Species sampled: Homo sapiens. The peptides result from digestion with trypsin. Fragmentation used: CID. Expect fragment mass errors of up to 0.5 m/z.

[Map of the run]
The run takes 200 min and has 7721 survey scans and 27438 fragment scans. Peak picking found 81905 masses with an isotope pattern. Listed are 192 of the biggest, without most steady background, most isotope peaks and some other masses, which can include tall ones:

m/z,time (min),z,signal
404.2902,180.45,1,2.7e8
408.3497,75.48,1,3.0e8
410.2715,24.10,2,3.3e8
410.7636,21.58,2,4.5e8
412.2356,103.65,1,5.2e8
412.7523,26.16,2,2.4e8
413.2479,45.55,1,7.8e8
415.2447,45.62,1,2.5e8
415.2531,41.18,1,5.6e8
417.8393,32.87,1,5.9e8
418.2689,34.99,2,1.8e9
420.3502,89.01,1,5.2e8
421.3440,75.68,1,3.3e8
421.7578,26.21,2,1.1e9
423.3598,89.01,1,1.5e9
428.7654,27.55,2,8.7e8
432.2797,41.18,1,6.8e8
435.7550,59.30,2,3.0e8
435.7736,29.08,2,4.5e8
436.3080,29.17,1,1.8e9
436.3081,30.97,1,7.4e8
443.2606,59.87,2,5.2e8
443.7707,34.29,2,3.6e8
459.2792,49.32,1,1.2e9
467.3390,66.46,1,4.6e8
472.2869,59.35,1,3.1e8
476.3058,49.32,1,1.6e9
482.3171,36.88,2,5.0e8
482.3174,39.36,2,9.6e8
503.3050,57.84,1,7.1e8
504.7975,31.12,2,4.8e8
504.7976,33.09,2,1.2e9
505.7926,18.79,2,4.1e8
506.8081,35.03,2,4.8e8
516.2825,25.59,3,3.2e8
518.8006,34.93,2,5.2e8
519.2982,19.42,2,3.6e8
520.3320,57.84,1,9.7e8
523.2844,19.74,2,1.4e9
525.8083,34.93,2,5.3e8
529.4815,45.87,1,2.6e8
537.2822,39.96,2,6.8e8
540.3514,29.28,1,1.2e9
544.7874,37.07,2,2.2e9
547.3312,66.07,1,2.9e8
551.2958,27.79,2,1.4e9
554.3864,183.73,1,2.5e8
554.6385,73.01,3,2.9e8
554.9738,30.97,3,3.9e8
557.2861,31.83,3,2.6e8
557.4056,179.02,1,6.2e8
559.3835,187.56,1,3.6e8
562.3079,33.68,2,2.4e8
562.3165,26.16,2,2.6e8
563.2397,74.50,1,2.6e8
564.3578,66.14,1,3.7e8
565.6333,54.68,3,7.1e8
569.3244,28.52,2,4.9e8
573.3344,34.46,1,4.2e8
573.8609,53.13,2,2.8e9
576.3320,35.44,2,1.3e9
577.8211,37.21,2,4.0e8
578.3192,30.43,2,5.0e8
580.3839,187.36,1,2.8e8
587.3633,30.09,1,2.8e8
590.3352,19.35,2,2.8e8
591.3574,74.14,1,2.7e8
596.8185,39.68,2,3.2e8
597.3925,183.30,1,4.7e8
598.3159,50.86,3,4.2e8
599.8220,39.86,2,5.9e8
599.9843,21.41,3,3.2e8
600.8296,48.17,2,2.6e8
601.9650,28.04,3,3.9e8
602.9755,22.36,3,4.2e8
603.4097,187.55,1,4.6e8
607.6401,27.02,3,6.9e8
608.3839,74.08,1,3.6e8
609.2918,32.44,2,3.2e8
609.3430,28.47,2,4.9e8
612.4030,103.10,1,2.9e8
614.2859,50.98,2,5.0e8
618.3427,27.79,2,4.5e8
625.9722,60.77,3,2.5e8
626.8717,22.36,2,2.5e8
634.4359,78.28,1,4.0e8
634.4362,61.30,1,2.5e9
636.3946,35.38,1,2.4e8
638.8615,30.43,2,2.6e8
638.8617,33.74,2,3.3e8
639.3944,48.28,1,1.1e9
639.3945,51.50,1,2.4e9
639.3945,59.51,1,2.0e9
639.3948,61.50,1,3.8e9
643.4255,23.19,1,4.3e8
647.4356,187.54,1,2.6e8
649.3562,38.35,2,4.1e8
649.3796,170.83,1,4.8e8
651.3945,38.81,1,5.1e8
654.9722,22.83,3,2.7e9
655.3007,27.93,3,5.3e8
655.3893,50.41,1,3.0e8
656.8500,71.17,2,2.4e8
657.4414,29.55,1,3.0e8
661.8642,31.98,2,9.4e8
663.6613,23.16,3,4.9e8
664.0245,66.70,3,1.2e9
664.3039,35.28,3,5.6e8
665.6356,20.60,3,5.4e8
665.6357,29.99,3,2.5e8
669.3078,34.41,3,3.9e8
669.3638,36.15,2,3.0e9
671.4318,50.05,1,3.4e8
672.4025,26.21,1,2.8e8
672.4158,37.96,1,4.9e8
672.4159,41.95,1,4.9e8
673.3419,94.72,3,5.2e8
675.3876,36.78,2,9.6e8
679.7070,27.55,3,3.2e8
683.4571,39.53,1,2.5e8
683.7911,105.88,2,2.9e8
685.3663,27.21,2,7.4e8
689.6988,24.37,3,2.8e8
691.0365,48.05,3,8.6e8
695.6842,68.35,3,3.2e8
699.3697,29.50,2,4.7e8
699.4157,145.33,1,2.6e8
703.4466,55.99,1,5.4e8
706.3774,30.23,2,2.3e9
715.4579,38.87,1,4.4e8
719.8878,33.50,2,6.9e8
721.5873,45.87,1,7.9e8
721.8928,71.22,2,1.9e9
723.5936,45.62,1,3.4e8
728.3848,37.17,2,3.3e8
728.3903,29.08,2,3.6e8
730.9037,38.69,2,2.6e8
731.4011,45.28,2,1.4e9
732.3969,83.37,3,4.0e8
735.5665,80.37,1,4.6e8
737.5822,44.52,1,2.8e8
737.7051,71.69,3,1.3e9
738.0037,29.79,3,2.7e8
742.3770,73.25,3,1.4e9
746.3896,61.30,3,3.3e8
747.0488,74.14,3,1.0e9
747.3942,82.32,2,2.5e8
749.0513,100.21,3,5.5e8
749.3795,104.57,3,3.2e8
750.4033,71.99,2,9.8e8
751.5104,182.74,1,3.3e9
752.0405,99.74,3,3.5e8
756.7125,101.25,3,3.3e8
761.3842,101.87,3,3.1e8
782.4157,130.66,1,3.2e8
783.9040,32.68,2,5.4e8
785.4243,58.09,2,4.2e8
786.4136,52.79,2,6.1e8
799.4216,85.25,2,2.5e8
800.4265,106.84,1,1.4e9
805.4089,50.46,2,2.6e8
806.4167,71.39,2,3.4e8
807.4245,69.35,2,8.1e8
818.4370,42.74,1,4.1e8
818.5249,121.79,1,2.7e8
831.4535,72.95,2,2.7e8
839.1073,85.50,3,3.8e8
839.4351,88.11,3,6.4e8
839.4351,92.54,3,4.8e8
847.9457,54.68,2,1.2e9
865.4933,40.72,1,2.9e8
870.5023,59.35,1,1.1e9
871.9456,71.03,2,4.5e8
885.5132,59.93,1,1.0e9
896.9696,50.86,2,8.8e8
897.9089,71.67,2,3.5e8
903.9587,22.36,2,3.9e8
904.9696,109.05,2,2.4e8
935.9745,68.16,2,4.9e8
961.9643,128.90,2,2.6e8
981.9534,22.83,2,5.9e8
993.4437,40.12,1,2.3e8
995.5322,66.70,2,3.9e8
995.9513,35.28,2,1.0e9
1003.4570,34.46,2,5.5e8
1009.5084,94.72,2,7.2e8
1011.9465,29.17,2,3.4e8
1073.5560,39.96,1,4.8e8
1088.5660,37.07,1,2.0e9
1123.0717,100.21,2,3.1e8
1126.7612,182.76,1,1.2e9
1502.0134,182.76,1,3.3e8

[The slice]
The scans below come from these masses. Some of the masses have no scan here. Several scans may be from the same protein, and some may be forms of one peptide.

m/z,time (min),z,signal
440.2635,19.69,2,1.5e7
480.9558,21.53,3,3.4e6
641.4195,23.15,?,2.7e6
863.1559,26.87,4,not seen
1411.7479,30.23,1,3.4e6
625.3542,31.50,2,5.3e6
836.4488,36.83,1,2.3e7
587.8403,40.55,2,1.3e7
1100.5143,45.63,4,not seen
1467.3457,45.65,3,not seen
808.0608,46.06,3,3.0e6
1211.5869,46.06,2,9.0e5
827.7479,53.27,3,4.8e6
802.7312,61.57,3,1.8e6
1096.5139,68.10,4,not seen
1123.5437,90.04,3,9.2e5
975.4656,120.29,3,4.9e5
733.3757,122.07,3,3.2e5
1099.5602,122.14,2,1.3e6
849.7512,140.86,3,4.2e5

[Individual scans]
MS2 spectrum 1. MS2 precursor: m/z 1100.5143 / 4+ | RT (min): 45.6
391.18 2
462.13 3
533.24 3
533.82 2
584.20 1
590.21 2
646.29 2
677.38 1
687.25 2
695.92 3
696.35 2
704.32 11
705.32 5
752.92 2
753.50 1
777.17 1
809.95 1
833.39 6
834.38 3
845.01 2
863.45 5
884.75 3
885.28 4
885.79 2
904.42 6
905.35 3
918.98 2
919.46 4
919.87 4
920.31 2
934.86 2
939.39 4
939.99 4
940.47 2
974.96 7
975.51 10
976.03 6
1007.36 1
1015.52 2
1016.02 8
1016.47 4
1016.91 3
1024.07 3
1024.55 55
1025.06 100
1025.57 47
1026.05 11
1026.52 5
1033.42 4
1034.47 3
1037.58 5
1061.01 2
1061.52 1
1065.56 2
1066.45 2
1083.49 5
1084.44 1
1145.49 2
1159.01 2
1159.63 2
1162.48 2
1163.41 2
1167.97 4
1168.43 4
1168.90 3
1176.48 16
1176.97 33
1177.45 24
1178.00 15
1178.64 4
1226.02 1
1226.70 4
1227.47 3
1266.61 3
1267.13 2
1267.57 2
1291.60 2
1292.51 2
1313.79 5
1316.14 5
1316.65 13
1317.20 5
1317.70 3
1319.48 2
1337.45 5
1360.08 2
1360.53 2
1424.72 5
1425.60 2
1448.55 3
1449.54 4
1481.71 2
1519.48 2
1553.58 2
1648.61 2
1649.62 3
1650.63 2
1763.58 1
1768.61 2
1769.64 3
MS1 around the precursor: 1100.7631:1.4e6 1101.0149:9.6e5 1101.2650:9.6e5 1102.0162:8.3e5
Ion assignments:
m/z 462.13: y4
m/z 695.92: b7++
m/z 704.32: y6
m/z 705.32: y6 isotope
m/z 752.92: b8++
m/z 833.39: y7
m/z 834.38: y7 isotope
m/z 904.42: y8
m/z 905.35: y8 isotope
m/z 975.51: b14++
m/z 1016.47: y9-NH3
m/z 1024.55: b15++
m/z 1033.42: y9
m/z 1034.47: y9 isotope
m/z 1162.48: y10
m/z 1163.41: y10 isotope
m/z 1176.97: y21++
m/z 1266.61: b20++
m/z 1316.65: b21++
m/z 1768.61: y15
m/z 1769.64: y15 isotope
Proposed peptides: {"(tmtpro)-AK(tmtpro)QEPEVNGGSGDAVPSGNEVSENM(ox)EEEAENQAESR": "almost certain, 99%"}

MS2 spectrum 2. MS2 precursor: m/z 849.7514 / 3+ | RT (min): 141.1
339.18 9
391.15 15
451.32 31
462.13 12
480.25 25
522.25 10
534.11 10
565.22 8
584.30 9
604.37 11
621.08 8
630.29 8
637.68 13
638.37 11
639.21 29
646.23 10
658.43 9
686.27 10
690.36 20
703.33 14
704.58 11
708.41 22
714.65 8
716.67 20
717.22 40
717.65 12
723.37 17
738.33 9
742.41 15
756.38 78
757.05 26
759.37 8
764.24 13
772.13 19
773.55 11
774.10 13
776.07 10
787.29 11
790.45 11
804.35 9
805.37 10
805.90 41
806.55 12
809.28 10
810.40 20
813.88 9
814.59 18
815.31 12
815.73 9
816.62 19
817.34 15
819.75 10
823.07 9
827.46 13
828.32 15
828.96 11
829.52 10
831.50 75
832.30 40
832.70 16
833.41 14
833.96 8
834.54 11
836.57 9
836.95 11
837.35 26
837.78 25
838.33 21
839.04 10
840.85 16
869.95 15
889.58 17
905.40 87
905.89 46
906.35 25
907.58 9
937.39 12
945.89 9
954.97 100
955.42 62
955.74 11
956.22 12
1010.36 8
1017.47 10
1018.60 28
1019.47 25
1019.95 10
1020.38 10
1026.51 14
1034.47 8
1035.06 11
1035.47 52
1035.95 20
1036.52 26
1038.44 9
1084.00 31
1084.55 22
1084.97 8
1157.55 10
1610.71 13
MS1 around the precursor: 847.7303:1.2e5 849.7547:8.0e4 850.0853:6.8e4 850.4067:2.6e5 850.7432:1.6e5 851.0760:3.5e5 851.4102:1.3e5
Ion assignments:
m/z 604.37: b3
m/z 639.21: y5
m/z 703.33: b4
m/z 738.33: y6
m/z 756.38: b11++
m/z 790.45: b5
m/z 805.90: b12++
m/z 809.28: y7
m/z 869.95: b13++
m/z 889.58: b6
m/z 905.40: b14++
m/z 937.39: y8
m/z 954.97: b15++
m/z 1018.60: b7
m/z 1084.00: b17++
m/z 1157.55: b18++
m/z 1610.71: b12
Proposed peptides: {"(tmtpro)-LGEVSVESENYVQAVEEFQS": "highly likely, 90%"}

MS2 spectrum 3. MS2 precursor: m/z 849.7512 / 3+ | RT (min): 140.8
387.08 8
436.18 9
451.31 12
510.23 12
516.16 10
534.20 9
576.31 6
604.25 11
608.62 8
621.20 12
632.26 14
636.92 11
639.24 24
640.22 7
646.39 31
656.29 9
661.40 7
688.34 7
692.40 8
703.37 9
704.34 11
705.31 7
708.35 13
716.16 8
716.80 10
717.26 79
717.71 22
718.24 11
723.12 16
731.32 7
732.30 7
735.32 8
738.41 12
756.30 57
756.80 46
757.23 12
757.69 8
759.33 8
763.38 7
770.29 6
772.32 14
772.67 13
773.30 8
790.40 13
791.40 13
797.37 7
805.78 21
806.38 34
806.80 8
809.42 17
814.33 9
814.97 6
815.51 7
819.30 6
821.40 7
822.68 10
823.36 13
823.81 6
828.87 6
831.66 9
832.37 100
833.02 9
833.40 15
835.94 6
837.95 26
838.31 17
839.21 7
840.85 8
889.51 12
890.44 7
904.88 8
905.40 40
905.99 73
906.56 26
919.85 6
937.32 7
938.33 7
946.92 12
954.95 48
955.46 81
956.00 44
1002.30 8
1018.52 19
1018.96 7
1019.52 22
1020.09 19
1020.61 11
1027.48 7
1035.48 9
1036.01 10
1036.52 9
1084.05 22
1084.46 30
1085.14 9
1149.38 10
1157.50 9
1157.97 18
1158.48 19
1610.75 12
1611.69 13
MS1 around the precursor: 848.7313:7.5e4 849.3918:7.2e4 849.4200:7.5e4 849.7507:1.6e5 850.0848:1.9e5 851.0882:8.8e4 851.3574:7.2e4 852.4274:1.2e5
The same precursor as scan 2 and at about the same time. The peaks in common include scan 2's b14++, b15++, b17++, b18++, y5, y6, y7 and y8.
Ion assignments:
m/z 510.23: y4
m/z 576.31: a3
m/z 604.25: b3
m/z 621.20: y5-H2O
m/z 639.24: y5
m/z 640.22: y5 isotope
m/z 703.37: b4
m/z 738.41: y6
m/z 756.30: b11++
m/z 790.40: b5
m/z 791.40: y7-H2O
m/z 806.38: b12++
m/z 809.42: y7
m/z 889.51: b6
m/z 890.44: b6 isotope
m/z 905.40: b14++
m/z 937.32: y8
m/z 955.46: b15++
m/z 1018.52: b7
m/z 1019.52: b16++ or y9-NH3
m/z 1036.52: y9
m/z 1084.46: b17++
m/z 1157.97: b18++
m/z 1610.75: b12
m/z 1611.69: b12 isotope
Proposed peptides: {"(tmtpro)-LGEVSVESENYVQAVEEFQS": "highly likely, 90%"}

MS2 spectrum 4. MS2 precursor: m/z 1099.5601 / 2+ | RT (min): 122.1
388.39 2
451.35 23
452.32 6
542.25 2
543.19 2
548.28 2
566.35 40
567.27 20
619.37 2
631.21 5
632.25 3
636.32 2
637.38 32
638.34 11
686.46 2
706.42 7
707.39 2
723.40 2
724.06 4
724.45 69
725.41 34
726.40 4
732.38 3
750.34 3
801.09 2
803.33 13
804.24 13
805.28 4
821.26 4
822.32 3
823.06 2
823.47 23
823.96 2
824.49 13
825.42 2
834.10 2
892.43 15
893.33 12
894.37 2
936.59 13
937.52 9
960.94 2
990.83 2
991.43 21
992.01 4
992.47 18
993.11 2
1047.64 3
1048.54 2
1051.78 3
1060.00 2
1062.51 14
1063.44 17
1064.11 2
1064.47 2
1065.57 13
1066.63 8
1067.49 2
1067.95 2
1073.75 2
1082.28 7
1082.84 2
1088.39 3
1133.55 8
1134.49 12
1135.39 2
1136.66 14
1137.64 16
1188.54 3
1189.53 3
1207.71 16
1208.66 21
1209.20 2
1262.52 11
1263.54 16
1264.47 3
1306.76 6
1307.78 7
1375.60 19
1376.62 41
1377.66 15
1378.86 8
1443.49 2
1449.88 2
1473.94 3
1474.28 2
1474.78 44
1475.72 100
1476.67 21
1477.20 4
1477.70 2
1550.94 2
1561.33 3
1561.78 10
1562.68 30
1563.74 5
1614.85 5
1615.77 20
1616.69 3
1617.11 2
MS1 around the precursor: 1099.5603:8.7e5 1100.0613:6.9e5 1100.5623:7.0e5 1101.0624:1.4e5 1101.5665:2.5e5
Ion assignments:
m/z 451.35: y1
m/z 452.32: y1 isotope
m/z 548.28: y2-H2O
m/z 566.35: y2
m/z 567.27: y2 isotope
m/z 619.37: y3-H2O
m/z 631.21: b6-H2O
m/z 637.38: y3
m/z 638.34: y3 isotope
m/z 706.42: y4-H2O
m/z 724.45: y4
m/z 725.41: y4 isotope
m/z 732.38: b7-H2O
m/z 750.34: b7
m/z 803.33: b8-H2O
m/z 821.26: b8
m/z 822.32: b8 isotope
m/z 823.47: y5
m/z 892.43: b9
m/z 936.59: y6
m/z 937.52: y6 isotope
m/z 991.43: b10
m/z 1047.64: y7-H2O
m/z 1062.51: b11
m/z 1065.57: y7
m/z 1066.63: y7 isotope
m/z 1133.55: b12
m/z 1136.66: y8
m/z 1207.71: y9
m/z 1262.52: b13
m/z 1306.76: y10
m/z 1375.60: b14
m/z 1474.78: b15
m/z 1561.78: b16
m/z 1614.85: b17-H2O
Proposed peptides: {"(ac)-AM(ox)ESTATAAVAAELVSADK(tmtpro)": "almost certain, 99%"}

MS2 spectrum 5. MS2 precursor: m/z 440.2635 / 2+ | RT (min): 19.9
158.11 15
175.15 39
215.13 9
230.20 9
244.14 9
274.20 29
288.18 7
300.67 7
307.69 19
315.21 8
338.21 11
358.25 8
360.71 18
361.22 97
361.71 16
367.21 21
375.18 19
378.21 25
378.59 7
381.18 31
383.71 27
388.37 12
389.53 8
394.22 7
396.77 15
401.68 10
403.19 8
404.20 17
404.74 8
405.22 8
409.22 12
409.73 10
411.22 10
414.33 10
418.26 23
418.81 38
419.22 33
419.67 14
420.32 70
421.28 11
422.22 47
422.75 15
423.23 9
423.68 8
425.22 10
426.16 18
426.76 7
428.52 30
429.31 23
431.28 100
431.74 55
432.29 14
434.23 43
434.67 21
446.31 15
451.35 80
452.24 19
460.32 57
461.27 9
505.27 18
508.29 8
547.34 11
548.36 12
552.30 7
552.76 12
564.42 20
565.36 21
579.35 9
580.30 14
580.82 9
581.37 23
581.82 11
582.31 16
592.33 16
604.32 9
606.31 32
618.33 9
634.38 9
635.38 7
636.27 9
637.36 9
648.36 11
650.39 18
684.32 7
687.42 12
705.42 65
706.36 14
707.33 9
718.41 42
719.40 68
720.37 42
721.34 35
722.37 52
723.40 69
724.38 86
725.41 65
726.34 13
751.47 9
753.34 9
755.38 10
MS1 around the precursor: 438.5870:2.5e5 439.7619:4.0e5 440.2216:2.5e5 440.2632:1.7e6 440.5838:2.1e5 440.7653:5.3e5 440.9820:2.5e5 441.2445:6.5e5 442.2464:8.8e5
Ion assignments: none made
Proposed peptides: none found

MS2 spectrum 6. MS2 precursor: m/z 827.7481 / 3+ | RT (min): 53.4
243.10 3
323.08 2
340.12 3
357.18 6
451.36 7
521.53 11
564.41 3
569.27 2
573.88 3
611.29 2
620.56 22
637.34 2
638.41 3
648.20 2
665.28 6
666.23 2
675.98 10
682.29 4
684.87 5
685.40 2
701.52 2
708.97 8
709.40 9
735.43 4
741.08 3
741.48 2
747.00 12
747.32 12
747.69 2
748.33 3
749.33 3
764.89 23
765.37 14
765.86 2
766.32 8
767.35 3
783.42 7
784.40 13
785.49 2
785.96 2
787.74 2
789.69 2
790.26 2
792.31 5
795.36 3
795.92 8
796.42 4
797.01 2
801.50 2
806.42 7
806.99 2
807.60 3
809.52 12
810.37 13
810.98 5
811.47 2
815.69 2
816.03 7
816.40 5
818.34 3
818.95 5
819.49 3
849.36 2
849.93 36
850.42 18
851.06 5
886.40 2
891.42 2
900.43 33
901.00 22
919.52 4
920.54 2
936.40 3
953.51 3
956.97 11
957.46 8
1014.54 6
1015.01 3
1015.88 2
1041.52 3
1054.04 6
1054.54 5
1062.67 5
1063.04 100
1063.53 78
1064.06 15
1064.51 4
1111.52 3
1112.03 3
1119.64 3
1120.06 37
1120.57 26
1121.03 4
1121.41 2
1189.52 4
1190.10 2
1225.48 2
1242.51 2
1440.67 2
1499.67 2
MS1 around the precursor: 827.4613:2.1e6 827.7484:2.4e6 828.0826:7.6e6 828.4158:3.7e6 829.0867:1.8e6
Ion assignments:
m/z 243.10: b2
m/z 340.12: b3-NH3
m/z 357.18: b3
m/z 451.36: y1
m/z 521.53: y6++
m/z 564.41: y2
m/z 569.27: b5
m/z 620.56: y8++
m/z 665.28: b6-NH3
m/z 666.23: b6-NH3 isotope
m/z 675.98: y9-H2O++
m/z 682.29: b6
m/z 684.87: y9++
m/z 701.52: y3
m/z 709.40: y16+++
m/z 747.32: y17+++
m/z 764.89: y10++
m/z 783.42: b7
m/z 816.40: y4
m/z 849.93: y12++
m/z 900.43: y13++
m/z 953.51: b9
m/z 956.97: y14++
m/z 1014.54: y15++
m/z 1041.52: y6
m/z 1063.04: y16++
m/z 1120.06: y17++
m/z 1242.51: b11
m/z 1440.67: b13
Proposed peptides: {"NQNPDLTGLC(cam)EPTPQDHIK(tmtpro)": "almost certain, 99%"}

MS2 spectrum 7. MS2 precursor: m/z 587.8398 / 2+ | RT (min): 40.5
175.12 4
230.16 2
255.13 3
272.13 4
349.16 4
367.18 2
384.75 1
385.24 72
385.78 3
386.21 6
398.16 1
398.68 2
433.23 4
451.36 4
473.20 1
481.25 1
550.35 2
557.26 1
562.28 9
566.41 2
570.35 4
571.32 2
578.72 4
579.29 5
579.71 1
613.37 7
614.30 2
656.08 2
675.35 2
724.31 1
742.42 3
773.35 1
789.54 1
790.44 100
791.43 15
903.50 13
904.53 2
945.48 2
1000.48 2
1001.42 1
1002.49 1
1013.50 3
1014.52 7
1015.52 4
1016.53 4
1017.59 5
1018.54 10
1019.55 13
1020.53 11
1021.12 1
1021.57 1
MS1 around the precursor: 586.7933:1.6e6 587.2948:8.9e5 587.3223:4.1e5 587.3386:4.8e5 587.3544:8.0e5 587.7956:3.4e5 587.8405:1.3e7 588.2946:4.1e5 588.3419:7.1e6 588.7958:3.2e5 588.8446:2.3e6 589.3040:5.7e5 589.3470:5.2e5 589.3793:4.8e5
Ion assignments:
m/z 175.12: y1
m/z 255.13: y2-NH3
m/z 272.13: y2
m/z 385.24: y3
m/z 433.23: b1
m/z 562.28: b2
m/z 613.37: y5
m/z 614.30: y5 isotope
m/z 675.35: b3
m/z 742.42: y6
m/z 790.44: b4
m/z 791.43: b4 isotope
m/z 903.50: b5
m/z 904.53: b5 isotope
Proposed peptides: {"(tmtpro)-QEIDIPR": "almost certain, 99%"}

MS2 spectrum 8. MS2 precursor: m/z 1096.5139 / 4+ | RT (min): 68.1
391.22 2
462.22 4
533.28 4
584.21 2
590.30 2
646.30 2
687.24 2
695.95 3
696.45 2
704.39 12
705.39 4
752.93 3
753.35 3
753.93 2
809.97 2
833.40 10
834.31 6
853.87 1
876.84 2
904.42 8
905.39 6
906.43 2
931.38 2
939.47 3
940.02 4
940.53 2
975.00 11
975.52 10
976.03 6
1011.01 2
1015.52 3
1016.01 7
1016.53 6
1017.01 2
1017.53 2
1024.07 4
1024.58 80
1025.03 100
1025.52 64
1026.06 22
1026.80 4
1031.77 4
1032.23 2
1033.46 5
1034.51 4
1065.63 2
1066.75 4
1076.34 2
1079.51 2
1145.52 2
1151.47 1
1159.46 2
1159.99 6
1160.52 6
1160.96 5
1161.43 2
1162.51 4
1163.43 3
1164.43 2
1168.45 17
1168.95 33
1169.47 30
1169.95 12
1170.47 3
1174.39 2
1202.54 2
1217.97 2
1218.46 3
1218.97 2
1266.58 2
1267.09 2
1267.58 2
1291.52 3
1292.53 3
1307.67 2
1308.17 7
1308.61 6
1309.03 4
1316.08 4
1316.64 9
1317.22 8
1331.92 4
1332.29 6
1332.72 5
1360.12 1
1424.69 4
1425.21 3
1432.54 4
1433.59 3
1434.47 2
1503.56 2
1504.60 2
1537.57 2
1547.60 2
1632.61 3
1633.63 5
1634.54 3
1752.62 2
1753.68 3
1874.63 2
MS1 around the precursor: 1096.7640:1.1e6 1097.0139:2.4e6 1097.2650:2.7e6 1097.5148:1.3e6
Against scan 1, this peptide measures about 16.00 Da lighter. Recurring here: scan 1's b20++, b21++, y4, y6, y7, y8, y9 and y10. Moved by the same mass, divided by the ion's charge: scan 1's y15 to 1752.62, y21++ to 1168.95.
Ion assignments:
m/z 462.22: y4
m/z 695.95: b7++
m/z 704.39: y6
m/z 705.39: y6 isotope
m/z 833.40: y7
m/z 834.31: y7 isotope
m/z 904.42: y8
m/z 905.39: y8 isotope
m/z 975.00: b14++
m/z 1025.03: b15++
m/z 1033.46: y9
m/z 1034.51: y9 isotope
m/z 1162.51: y10
m/z 1163.43: y10 isotope
m/z 1168.95: y21++
m/z 1217.97: y22++
m/z 1266.58: b20++
m/z 1291.52: y11
m/z 1292.53: y11 isotope
m/z 1316.64: b21++
m/z 1752.62: y15
m/z 1753.68: y15 isotope
Proposed peptides: {"(tmtpro)-AK(tmtpro)QEPEVNGGSGDAVPSGNEVSENMEEEAENQAESR": "almost certain, 99%"}

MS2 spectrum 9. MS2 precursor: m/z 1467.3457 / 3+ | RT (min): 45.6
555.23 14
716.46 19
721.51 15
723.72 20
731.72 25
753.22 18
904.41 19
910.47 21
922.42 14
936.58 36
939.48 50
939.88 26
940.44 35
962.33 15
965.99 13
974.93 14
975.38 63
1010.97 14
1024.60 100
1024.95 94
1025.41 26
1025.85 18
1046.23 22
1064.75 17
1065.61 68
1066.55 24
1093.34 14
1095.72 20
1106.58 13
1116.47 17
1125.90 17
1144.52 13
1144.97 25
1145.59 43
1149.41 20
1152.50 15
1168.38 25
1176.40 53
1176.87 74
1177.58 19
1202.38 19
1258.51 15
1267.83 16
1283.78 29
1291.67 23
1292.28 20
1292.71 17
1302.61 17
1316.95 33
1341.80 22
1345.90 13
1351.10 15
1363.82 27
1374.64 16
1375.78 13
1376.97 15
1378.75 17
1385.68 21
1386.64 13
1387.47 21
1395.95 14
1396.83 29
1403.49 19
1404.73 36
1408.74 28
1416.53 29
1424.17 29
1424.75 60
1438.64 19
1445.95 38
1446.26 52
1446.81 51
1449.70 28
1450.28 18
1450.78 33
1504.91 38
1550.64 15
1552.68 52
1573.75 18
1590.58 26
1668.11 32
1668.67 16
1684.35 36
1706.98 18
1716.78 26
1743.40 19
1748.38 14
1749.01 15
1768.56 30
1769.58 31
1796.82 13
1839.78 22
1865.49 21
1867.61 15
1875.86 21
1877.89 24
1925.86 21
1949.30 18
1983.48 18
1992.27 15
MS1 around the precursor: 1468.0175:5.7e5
Ion assignments:
m/z 904.41: y8
m/z 936.58: b3
m/z 939.88: b13++
m/z 975.38: b14++
m/z 1024.95: b15++
m/z 1065.61: b4
m/z 1066.55: b4 isotope
m/z 1144.52: y10-H2O or b5-H2O
m/z 1145.59: b18++
m/z 1176.87: y21++
m/z 1291.67: b6 or y11
m/z 1316.95: b21++
m/z 1424.75: b23++
m/z 1438.64: y12
m/z 1552.68: y13
m/z 1668.11: y32++
m/z 1684.35: b27++
m/z 1706.98: b11
m/z 1749.01: b28++
m/z 1768.56: y15
m/z 1769.58: y15 isotope
m/z 1796.82: y34++
m/z 1867.61: y16
Proposed peptides: {"(tmtpro)-AK(tmtpro)QEPEVN(deam)GGSGDAVPSGNEVSENM(ox)EEEAENQAESR": "less likely, 35%", "(tmtpro)-AK(tmtpro)QEPEVNGGSGDAVPSGN(deam)EVSENM(ox)EEEAENQAESR": "less likely, 25%", "(tmtpro)-AK(tmtpro)QEPEVNGGSGDAVPSGNEVSENM(ox)EEEAENQAESR isolated at M+1": "less likely, 20%"}

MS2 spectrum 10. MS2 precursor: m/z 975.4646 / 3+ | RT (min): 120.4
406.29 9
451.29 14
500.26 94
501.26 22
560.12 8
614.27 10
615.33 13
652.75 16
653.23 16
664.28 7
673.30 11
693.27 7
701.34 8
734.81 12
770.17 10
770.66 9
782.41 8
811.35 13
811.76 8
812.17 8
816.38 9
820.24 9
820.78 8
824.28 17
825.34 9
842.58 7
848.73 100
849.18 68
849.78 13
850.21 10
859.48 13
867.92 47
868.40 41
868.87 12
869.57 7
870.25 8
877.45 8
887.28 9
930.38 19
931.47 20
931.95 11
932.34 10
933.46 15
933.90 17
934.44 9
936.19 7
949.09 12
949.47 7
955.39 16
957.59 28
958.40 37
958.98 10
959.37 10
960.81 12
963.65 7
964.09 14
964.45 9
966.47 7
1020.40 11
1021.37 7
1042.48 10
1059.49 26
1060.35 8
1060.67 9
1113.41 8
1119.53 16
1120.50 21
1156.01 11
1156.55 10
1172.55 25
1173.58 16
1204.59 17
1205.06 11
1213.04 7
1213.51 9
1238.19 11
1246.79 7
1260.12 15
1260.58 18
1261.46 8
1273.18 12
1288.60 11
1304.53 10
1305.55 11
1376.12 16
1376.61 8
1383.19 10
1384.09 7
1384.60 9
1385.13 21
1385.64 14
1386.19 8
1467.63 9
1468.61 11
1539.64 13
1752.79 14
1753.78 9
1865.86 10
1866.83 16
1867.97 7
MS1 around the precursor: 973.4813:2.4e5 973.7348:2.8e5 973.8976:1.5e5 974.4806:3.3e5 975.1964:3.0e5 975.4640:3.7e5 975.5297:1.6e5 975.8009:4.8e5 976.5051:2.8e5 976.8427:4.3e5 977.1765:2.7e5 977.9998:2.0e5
Ion assignments:
m/z 500.26: y4
m/z 501.26: y4 isotope
m/z 614.27: y5
m/z 664.28: b3
m/z 701.34: y6
m/z 770.17: b11++
m/z 811.35: y14++ or b12-H2O++
m/z 816.38: y7
m/z 824.28: b4
m/z 825.34: b4 isotope
m/z 867.92: b13-H2O++
m/z 930.38: y8
m/z 933.46: b14++
m/z 1020.40: b6
m/z 1021.37: b6 isotope
m/z 1059.49: y9
m/z 1060.35: y9 isotope
m/z 1119.53: b7
m/z 1156.01: b18++
m/z 1172.55: y10
m/z 1173.58: y10 isotope
m/z 1213.51: b19++
m/z 1304.53: b9
m/z 1376.12: b22++
m/z 1467.63: b10
m/z 1752.79: b13
m/z 1753.78: b13 isotope
m/z 1865.86: b14
Proposed peptides: {"(tmtpro)-DDEC(cam)PVVNAYATLIENDSNPEVR": "almost certain, 99%"}

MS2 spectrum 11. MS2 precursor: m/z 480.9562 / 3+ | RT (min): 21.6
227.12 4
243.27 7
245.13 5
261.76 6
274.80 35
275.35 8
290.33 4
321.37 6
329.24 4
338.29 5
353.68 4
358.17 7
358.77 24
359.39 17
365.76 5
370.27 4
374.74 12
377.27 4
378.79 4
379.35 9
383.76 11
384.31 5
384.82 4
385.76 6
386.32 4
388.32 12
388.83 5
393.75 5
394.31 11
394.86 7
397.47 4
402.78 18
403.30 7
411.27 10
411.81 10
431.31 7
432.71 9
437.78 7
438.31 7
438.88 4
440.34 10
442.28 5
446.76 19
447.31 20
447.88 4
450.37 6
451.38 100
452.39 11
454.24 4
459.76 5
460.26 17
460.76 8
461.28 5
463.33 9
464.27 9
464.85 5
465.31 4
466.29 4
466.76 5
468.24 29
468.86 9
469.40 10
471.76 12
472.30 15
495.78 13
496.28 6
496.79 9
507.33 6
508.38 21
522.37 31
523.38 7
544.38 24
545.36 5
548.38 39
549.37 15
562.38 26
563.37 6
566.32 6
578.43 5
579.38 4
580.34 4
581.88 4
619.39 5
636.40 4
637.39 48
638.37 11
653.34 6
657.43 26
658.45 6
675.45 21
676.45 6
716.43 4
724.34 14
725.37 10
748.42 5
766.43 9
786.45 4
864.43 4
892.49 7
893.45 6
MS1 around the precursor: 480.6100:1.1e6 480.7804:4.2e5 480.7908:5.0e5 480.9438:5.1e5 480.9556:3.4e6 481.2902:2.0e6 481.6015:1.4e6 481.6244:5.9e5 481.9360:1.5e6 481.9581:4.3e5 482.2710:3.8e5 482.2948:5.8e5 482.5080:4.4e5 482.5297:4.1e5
Ion assignments:
m/z 383.76: y4++
m/z 402.78: b4++
m/z 440.34: y5++
m/z 451.38: y1
m/z 452.39: y1 isotope
m/z 460.26: b5++
m/z 495.78: b6++
m/z 522.37: y2
m/z 523.38: y2 isotope
m/z 544.38: b2-H2O
m/z 562.38: b2
m/z 563.37: b2 isotope
m/z 619.39: y3-H2O
m/z 637.39: y3
m/z 638.37: y3 isotope
m/z 657.43: b3-H2O
m/z 675.45: b3
m/z 676.45: b3 isotope
m/z 766.43: y4
Proposed peptides: {"EK(tmtpro)IEDAK(tmtpro)": "highly likely, 95%"}

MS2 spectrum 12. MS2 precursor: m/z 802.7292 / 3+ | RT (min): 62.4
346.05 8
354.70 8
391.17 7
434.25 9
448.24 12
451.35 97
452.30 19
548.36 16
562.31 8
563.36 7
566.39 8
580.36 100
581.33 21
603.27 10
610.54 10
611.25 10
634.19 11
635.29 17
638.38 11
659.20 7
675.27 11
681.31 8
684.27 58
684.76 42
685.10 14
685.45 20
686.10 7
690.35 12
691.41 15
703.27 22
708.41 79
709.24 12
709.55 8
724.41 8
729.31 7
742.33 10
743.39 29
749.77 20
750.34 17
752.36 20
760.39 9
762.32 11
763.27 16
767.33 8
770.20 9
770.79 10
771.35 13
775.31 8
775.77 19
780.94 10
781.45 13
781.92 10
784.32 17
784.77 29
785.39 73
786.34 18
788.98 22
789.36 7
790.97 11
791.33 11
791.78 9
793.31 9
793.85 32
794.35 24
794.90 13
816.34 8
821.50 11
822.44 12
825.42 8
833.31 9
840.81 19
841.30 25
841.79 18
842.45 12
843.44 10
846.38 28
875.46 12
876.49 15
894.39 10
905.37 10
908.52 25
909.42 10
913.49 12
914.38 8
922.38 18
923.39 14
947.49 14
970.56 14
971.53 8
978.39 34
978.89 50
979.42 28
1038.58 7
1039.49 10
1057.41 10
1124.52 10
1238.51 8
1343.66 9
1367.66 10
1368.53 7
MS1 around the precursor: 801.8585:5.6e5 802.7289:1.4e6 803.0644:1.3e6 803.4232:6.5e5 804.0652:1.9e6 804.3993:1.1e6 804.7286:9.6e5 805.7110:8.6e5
Ion assignments:
m/z 434.25: b1
m/z 451.35: y1
m/z 452.30: y1 isotope
m/z 562.31: y2-H2O
m/z 566.39: a2
m/z 580.36: y2
m/z 581.33: y2 isotope
m/z 681.31: b3
m/z 684.27: b10++
m/z 691.41: y3-NH3
m/z 708.41: y3
m/z 709.24: y3 isotope
m/z 724.41: a4
m/z 749.77: b11++
m/z 752.36: b4
m/z 791.33: b5-H2O
m/z 793.31: b12++
m/z 821.50: y4
m/z 908.52: y5
m/z 909.42: y5 isotope
m/z 922.38: b6
m/z 978.89: b15++
m/z 1039.49: y6
m/z 1124.52: b8
m/z 1238.51: b9
m/z 1367.66: b10
m/z 1368.53: b10 isotope
Proposed peptides: {"(tmtpro)-EC(cam)SAGLDSNEMSLQEK(tmtpro)": "almost certain, 99%"}

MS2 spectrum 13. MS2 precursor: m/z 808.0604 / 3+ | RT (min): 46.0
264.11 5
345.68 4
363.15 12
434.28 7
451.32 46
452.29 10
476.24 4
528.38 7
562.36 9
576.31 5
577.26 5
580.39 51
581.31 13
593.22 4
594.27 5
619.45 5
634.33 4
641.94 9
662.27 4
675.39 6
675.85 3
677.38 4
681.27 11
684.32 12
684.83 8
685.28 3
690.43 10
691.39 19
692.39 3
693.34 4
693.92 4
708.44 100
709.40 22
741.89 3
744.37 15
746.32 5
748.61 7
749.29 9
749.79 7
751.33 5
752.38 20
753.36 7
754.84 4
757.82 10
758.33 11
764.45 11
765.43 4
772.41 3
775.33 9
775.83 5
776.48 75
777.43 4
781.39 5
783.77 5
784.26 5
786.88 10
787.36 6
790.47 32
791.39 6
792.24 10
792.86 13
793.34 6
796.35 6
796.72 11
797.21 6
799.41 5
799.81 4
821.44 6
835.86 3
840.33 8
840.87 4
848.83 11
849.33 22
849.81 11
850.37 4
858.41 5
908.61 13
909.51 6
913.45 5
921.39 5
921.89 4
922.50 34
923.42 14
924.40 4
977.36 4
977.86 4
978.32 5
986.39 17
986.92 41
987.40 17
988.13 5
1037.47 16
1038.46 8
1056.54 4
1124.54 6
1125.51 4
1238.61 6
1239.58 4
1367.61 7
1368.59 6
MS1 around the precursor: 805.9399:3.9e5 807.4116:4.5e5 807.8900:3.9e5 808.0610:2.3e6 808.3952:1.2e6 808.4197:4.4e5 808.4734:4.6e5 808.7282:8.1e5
Relative to scan 12, the neutral mass is about 15.99 Da heavier. Recurring here: scan 12's b8, b9, b10, y1, y2, y3, y4 and y5. Moved by the same mass, divided by the ion's charge: scan 12's b11++ to 757.82, b15++ to 986.92.
Ion assignments:
m/z 451.32: y1
m/z 452.29: y1 isotope
m/z 562.36: y2-H2O
m/z 576.31: b2-H2O
m/z 580.39: y2
m/z 581.31: y2 isotope
m/z 594.27: b2
m/z 681.27: b3
m/z 684.32: b10++ or y9-H2O++
m/z 690.43: y3-H2O
m/z 691.39: y3-NH3
m/z 692.39: y3-NH3 isotope
m/z 693.34: y9++
m/z 708.44: y3
m/z 709.40: y3 isotope
m/z 749.29: b11-H2O++ or b11-NH3++
m/z 752.38: b4
m/z 753.36: b4 isotope
m/z 757.82: b11++
m/z 821.44: y4
m/z 848.83: b13-H2O++
m/z 908.61: y5
m/z 909.51: y5 isotope
m/z 921.89: b14++
m/z 922.50: b6
m/z 923.42: b6 isotope
m/z 986.92: b15++
m/z 1037.47: b7
m/z 1038.46: b7 isotope
m/z 1124.54: b8
m/z 1125.51: b8 isotope
m/z 1238.61: b9
m/z 1239.58: b9 isotope
m/z 1367.61: b10
m/z 1368.59: b10 isotope
Proposed peptides: {"(tmtpro)-EC(cam)SAGLDSNEM(ox)SLQEK(tmtpro)": "almost certain, 99%"}

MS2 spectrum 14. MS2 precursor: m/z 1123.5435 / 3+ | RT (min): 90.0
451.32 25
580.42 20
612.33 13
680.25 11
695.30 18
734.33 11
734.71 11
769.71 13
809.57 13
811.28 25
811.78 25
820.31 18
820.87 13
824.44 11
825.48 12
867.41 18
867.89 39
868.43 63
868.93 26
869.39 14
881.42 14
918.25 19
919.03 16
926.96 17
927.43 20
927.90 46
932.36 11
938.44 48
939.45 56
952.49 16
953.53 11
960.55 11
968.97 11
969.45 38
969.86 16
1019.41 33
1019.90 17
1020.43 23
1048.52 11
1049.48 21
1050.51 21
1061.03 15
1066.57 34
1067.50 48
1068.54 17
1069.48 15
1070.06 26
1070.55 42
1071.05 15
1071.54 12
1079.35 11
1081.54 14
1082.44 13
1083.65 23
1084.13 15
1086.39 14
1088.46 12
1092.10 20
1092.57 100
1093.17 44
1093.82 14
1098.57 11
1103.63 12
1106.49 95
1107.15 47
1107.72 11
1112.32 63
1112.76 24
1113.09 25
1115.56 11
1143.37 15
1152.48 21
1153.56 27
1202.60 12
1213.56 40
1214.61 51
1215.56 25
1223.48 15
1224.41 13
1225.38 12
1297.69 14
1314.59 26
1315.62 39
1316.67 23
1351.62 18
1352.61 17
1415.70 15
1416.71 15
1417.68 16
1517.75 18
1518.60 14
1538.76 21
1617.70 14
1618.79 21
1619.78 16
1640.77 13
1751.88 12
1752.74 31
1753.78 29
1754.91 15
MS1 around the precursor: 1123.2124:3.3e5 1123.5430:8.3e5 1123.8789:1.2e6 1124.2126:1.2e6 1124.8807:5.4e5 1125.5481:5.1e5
Ion assignments:
m/z 451.32: y1
m/z 580.42: y2
m/z 695.30: y3
m/z 809.57: y11++
m/z 824.44: y4
m/z 881.42: b5
m/z 926.96: b15++
m/z 938.44: y5
m/z 952.49: b6
m/z 953.53: b6 isotope
m/z 1048.52: y6-H2O
m/z 1049.48: y6-NH3
m/z 1066.57: y6
m/z 1081.54: b7
m/z 1152.48: b8
m/z 1213.56: y7
m/z 1223.48: b9
m/z 1224.41: b9 isotope
m/z 1314.59: y8
m/z 1351.62: b10
m/z 1352.61: b10 isotope
m/z 1415.70: y9
m/z 1416.71: y9 isotope
m/z 1617.70: y11
m/z 1751.88: b14
Proposed peptides: {"(tmtpro)-EFGDQAEAAQDATLTTTTFQNEDEK(tmtpro)": "highly likely, 90%"}

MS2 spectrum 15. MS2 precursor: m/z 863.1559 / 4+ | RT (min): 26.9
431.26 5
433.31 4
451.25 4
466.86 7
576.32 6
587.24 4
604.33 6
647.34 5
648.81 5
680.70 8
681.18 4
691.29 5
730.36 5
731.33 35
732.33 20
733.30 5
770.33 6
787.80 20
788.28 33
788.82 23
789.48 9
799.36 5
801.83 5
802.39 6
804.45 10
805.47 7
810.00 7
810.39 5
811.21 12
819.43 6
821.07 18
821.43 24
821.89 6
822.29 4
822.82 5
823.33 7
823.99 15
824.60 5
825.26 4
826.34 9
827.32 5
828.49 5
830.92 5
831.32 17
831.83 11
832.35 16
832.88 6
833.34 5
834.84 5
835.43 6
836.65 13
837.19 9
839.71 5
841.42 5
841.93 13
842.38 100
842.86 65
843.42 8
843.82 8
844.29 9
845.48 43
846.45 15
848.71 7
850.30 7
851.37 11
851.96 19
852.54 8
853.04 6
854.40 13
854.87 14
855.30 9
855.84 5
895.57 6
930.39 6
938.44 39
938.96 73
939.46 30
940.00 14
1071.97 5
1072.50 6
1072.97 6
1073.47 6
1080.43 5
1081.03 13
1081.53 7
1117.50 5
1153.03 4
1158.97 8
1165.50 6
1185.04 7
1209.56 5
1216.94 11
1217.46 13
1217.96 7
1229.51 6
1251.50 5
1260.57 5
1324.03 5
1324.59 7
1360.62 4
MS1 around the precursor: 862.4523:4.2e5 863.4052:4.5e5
Ion assignments:
m/z 576.32: a3
m/z 604.33: b3
m/z 691.29: b4
m/z 731.33: y6
m/z 732.33: y6 isotope
m/z 788.28: y15++
m/z 804.45: b5
m/z 805.47: b5 isotope
m/z 811.21: y23+++ or b14++
m/z 841.42: y7-H2O
m/z 842.38: y7-NH3
m/z 851.37: b15-H2O++
m/z 938.96: b16++
Proposed peptides: {"(tmtpro)-QGNSLGASDGVDNTVRPGDQGSSSQPNSEER": "highly likely, 90%"}

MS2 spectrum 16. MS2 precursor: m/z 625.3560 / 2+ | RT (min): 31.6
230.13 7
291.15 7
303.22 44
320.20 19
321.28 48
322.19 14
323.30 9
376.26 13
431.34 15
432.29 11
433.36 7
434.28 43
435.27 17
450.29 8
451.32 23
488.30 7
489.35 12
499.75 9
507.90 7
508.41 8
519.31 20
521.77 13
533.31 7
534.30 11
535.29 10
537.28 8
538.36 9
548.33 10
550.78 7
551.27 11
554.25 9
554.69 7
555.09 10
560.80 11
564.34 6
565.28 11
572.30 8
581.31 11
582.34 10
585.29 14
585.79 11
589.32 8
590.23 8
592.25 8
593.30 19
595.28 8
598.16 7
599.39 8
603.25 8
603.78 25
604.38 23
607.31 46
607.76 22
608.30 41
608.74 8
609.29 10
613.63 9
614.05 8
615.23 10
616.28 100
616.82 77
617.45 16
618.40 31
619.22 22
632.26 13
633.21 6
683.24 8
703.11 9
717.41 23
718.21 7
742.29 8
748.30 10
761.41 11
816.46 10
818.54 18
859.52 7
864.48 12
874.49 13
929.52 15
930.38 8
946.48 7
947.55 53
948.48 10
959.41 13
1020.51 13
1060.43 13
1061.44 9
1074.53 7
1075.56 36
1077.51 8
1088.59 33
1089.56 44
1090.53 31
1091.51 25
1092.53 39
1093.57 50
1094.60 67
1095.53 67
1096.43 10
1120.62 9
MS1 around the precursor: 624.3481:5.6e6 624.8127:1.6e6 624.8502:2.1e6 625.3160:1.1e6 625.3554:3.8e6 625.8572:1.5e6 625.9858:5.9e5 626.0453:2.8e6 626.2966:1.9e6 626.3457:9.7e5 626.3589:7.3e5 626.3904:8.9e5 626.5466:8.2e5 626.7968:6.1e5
Ion assignments:
m/z 303.22: y2
m/z 376.26: b1
m/z 489.35: b2
m/z 533.31: y4
m/z 616.28: precursor-H2O++
m/z 618.40: b3
m/z 632.26: y5
m/z 633.21: y5 isotope
m/z 717.41: b4
m/z 761.41: y6
m/z 818.54: b5
m/z 874.49: y7
m/z 929.52: b6-H2O
m/z 930.38: b6-H2O isotope
m/z 947.55: b6
m/z 948.48: b6 isotope
m/z 1075.56: b7
Proposed peptides: {"(tmtpro)-ALEVTEQR": "almost certain, 99%"}

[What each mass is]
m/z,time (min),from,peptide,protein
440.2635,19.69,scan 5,no label,-
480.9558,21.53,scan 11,EK(tmtpro)IEDAK(tmtpro),NASP
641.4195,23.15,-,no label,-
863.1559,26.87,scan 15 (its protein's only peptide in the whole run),(tmtpro)-QGNSLGASDGVDNTVRPGDQGSSSQPNSEER,HJURP (rests on one peptide)
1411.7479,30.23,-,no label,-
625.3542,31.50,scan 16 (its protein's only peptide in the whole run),(tmtpro)-ALEVTEQR,NIN (rests on one peptide)
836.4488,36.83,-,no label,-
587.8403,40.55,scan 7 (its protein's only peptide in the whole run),(tmtpro)-QEIDIPR,STAP1 (rests on one peptide)
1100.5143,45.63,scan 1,(tmtpro)-AK(tmtpro)QEPEVNGGSGDAVPSGNEVSENM(ox)EEEAENQAESR,NASP
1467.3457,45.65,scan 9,(tmtpro)-AK(tmtpro)QEPEVN(deam)GGSGDAVPSGNEVSENM(ox)EEEAENQAESR (only a guess),"NASP, if the peptide is right"
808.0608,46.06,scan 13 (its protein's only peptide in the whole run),(tmtpro)-EC(cam)SAGLDSNEM(ox)SLQEK(tmtpro),HEATR3 (rests on one peptide)
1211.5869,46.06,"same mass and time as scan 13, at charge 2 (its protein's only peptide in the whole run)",(tmtpro)-EC(cam)SAGLDSNEM(ox)SLQEK(tmtpro),HEATR3 (rests on one peptide)
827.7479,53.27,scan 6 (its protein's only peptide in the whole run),NQNPDLTGLC(cam)EPTPQDHIK(tmtpro),CBL (rests on one peptide)
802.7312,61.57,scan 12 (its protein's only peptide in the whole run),(tmtpro)-EC(cam)SAGLDSNEMSLQEK(tmtpro),HEATR3 (rests on one peptide)
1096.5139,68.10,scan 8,(tmtpro)-AK(tmtpro)QEPEVNGGSGDAVPSGNEVSENMEEEAENQAESR,NASP
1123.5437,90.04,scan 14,(tmtpro)-EFGDQAEAAQDATLTTTTFQNEDEK(tmtpro),NCAPG
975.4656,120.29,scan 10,(tmtpro)-DDEC(cam)PVVNAYATLIENDSNPEVR,NCAPG
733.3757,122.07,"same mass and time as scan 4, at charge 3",(ac)-AM(ox)ESTATAAVAAELVSADK(tmtpro),NASP
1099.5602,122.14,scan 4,(ac)-AM(ox)ESTATAAVAAELVSADK(tmtpro),NASP
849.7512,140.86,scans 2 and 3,(tmtpro)-LGEVSVESENYVQAVEEFQS,NASP

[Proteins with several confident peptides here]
- Scans 1, 2, 3, 4, 8 and 11: 4 peptides of Nuclear autoantigenic sperm protein (NASP, P49321). These scans cover residues 2-20, 548-567, 651-657 and 735-770 of its 788 residues. Scan 9 may belong here too.
- Scans 10 and 14: 2 peptides of Condensin complex subunit 3 (NCAPG, Q9BPX3). These scans cover residues 174-196 and 900-924 of its 1015 residues.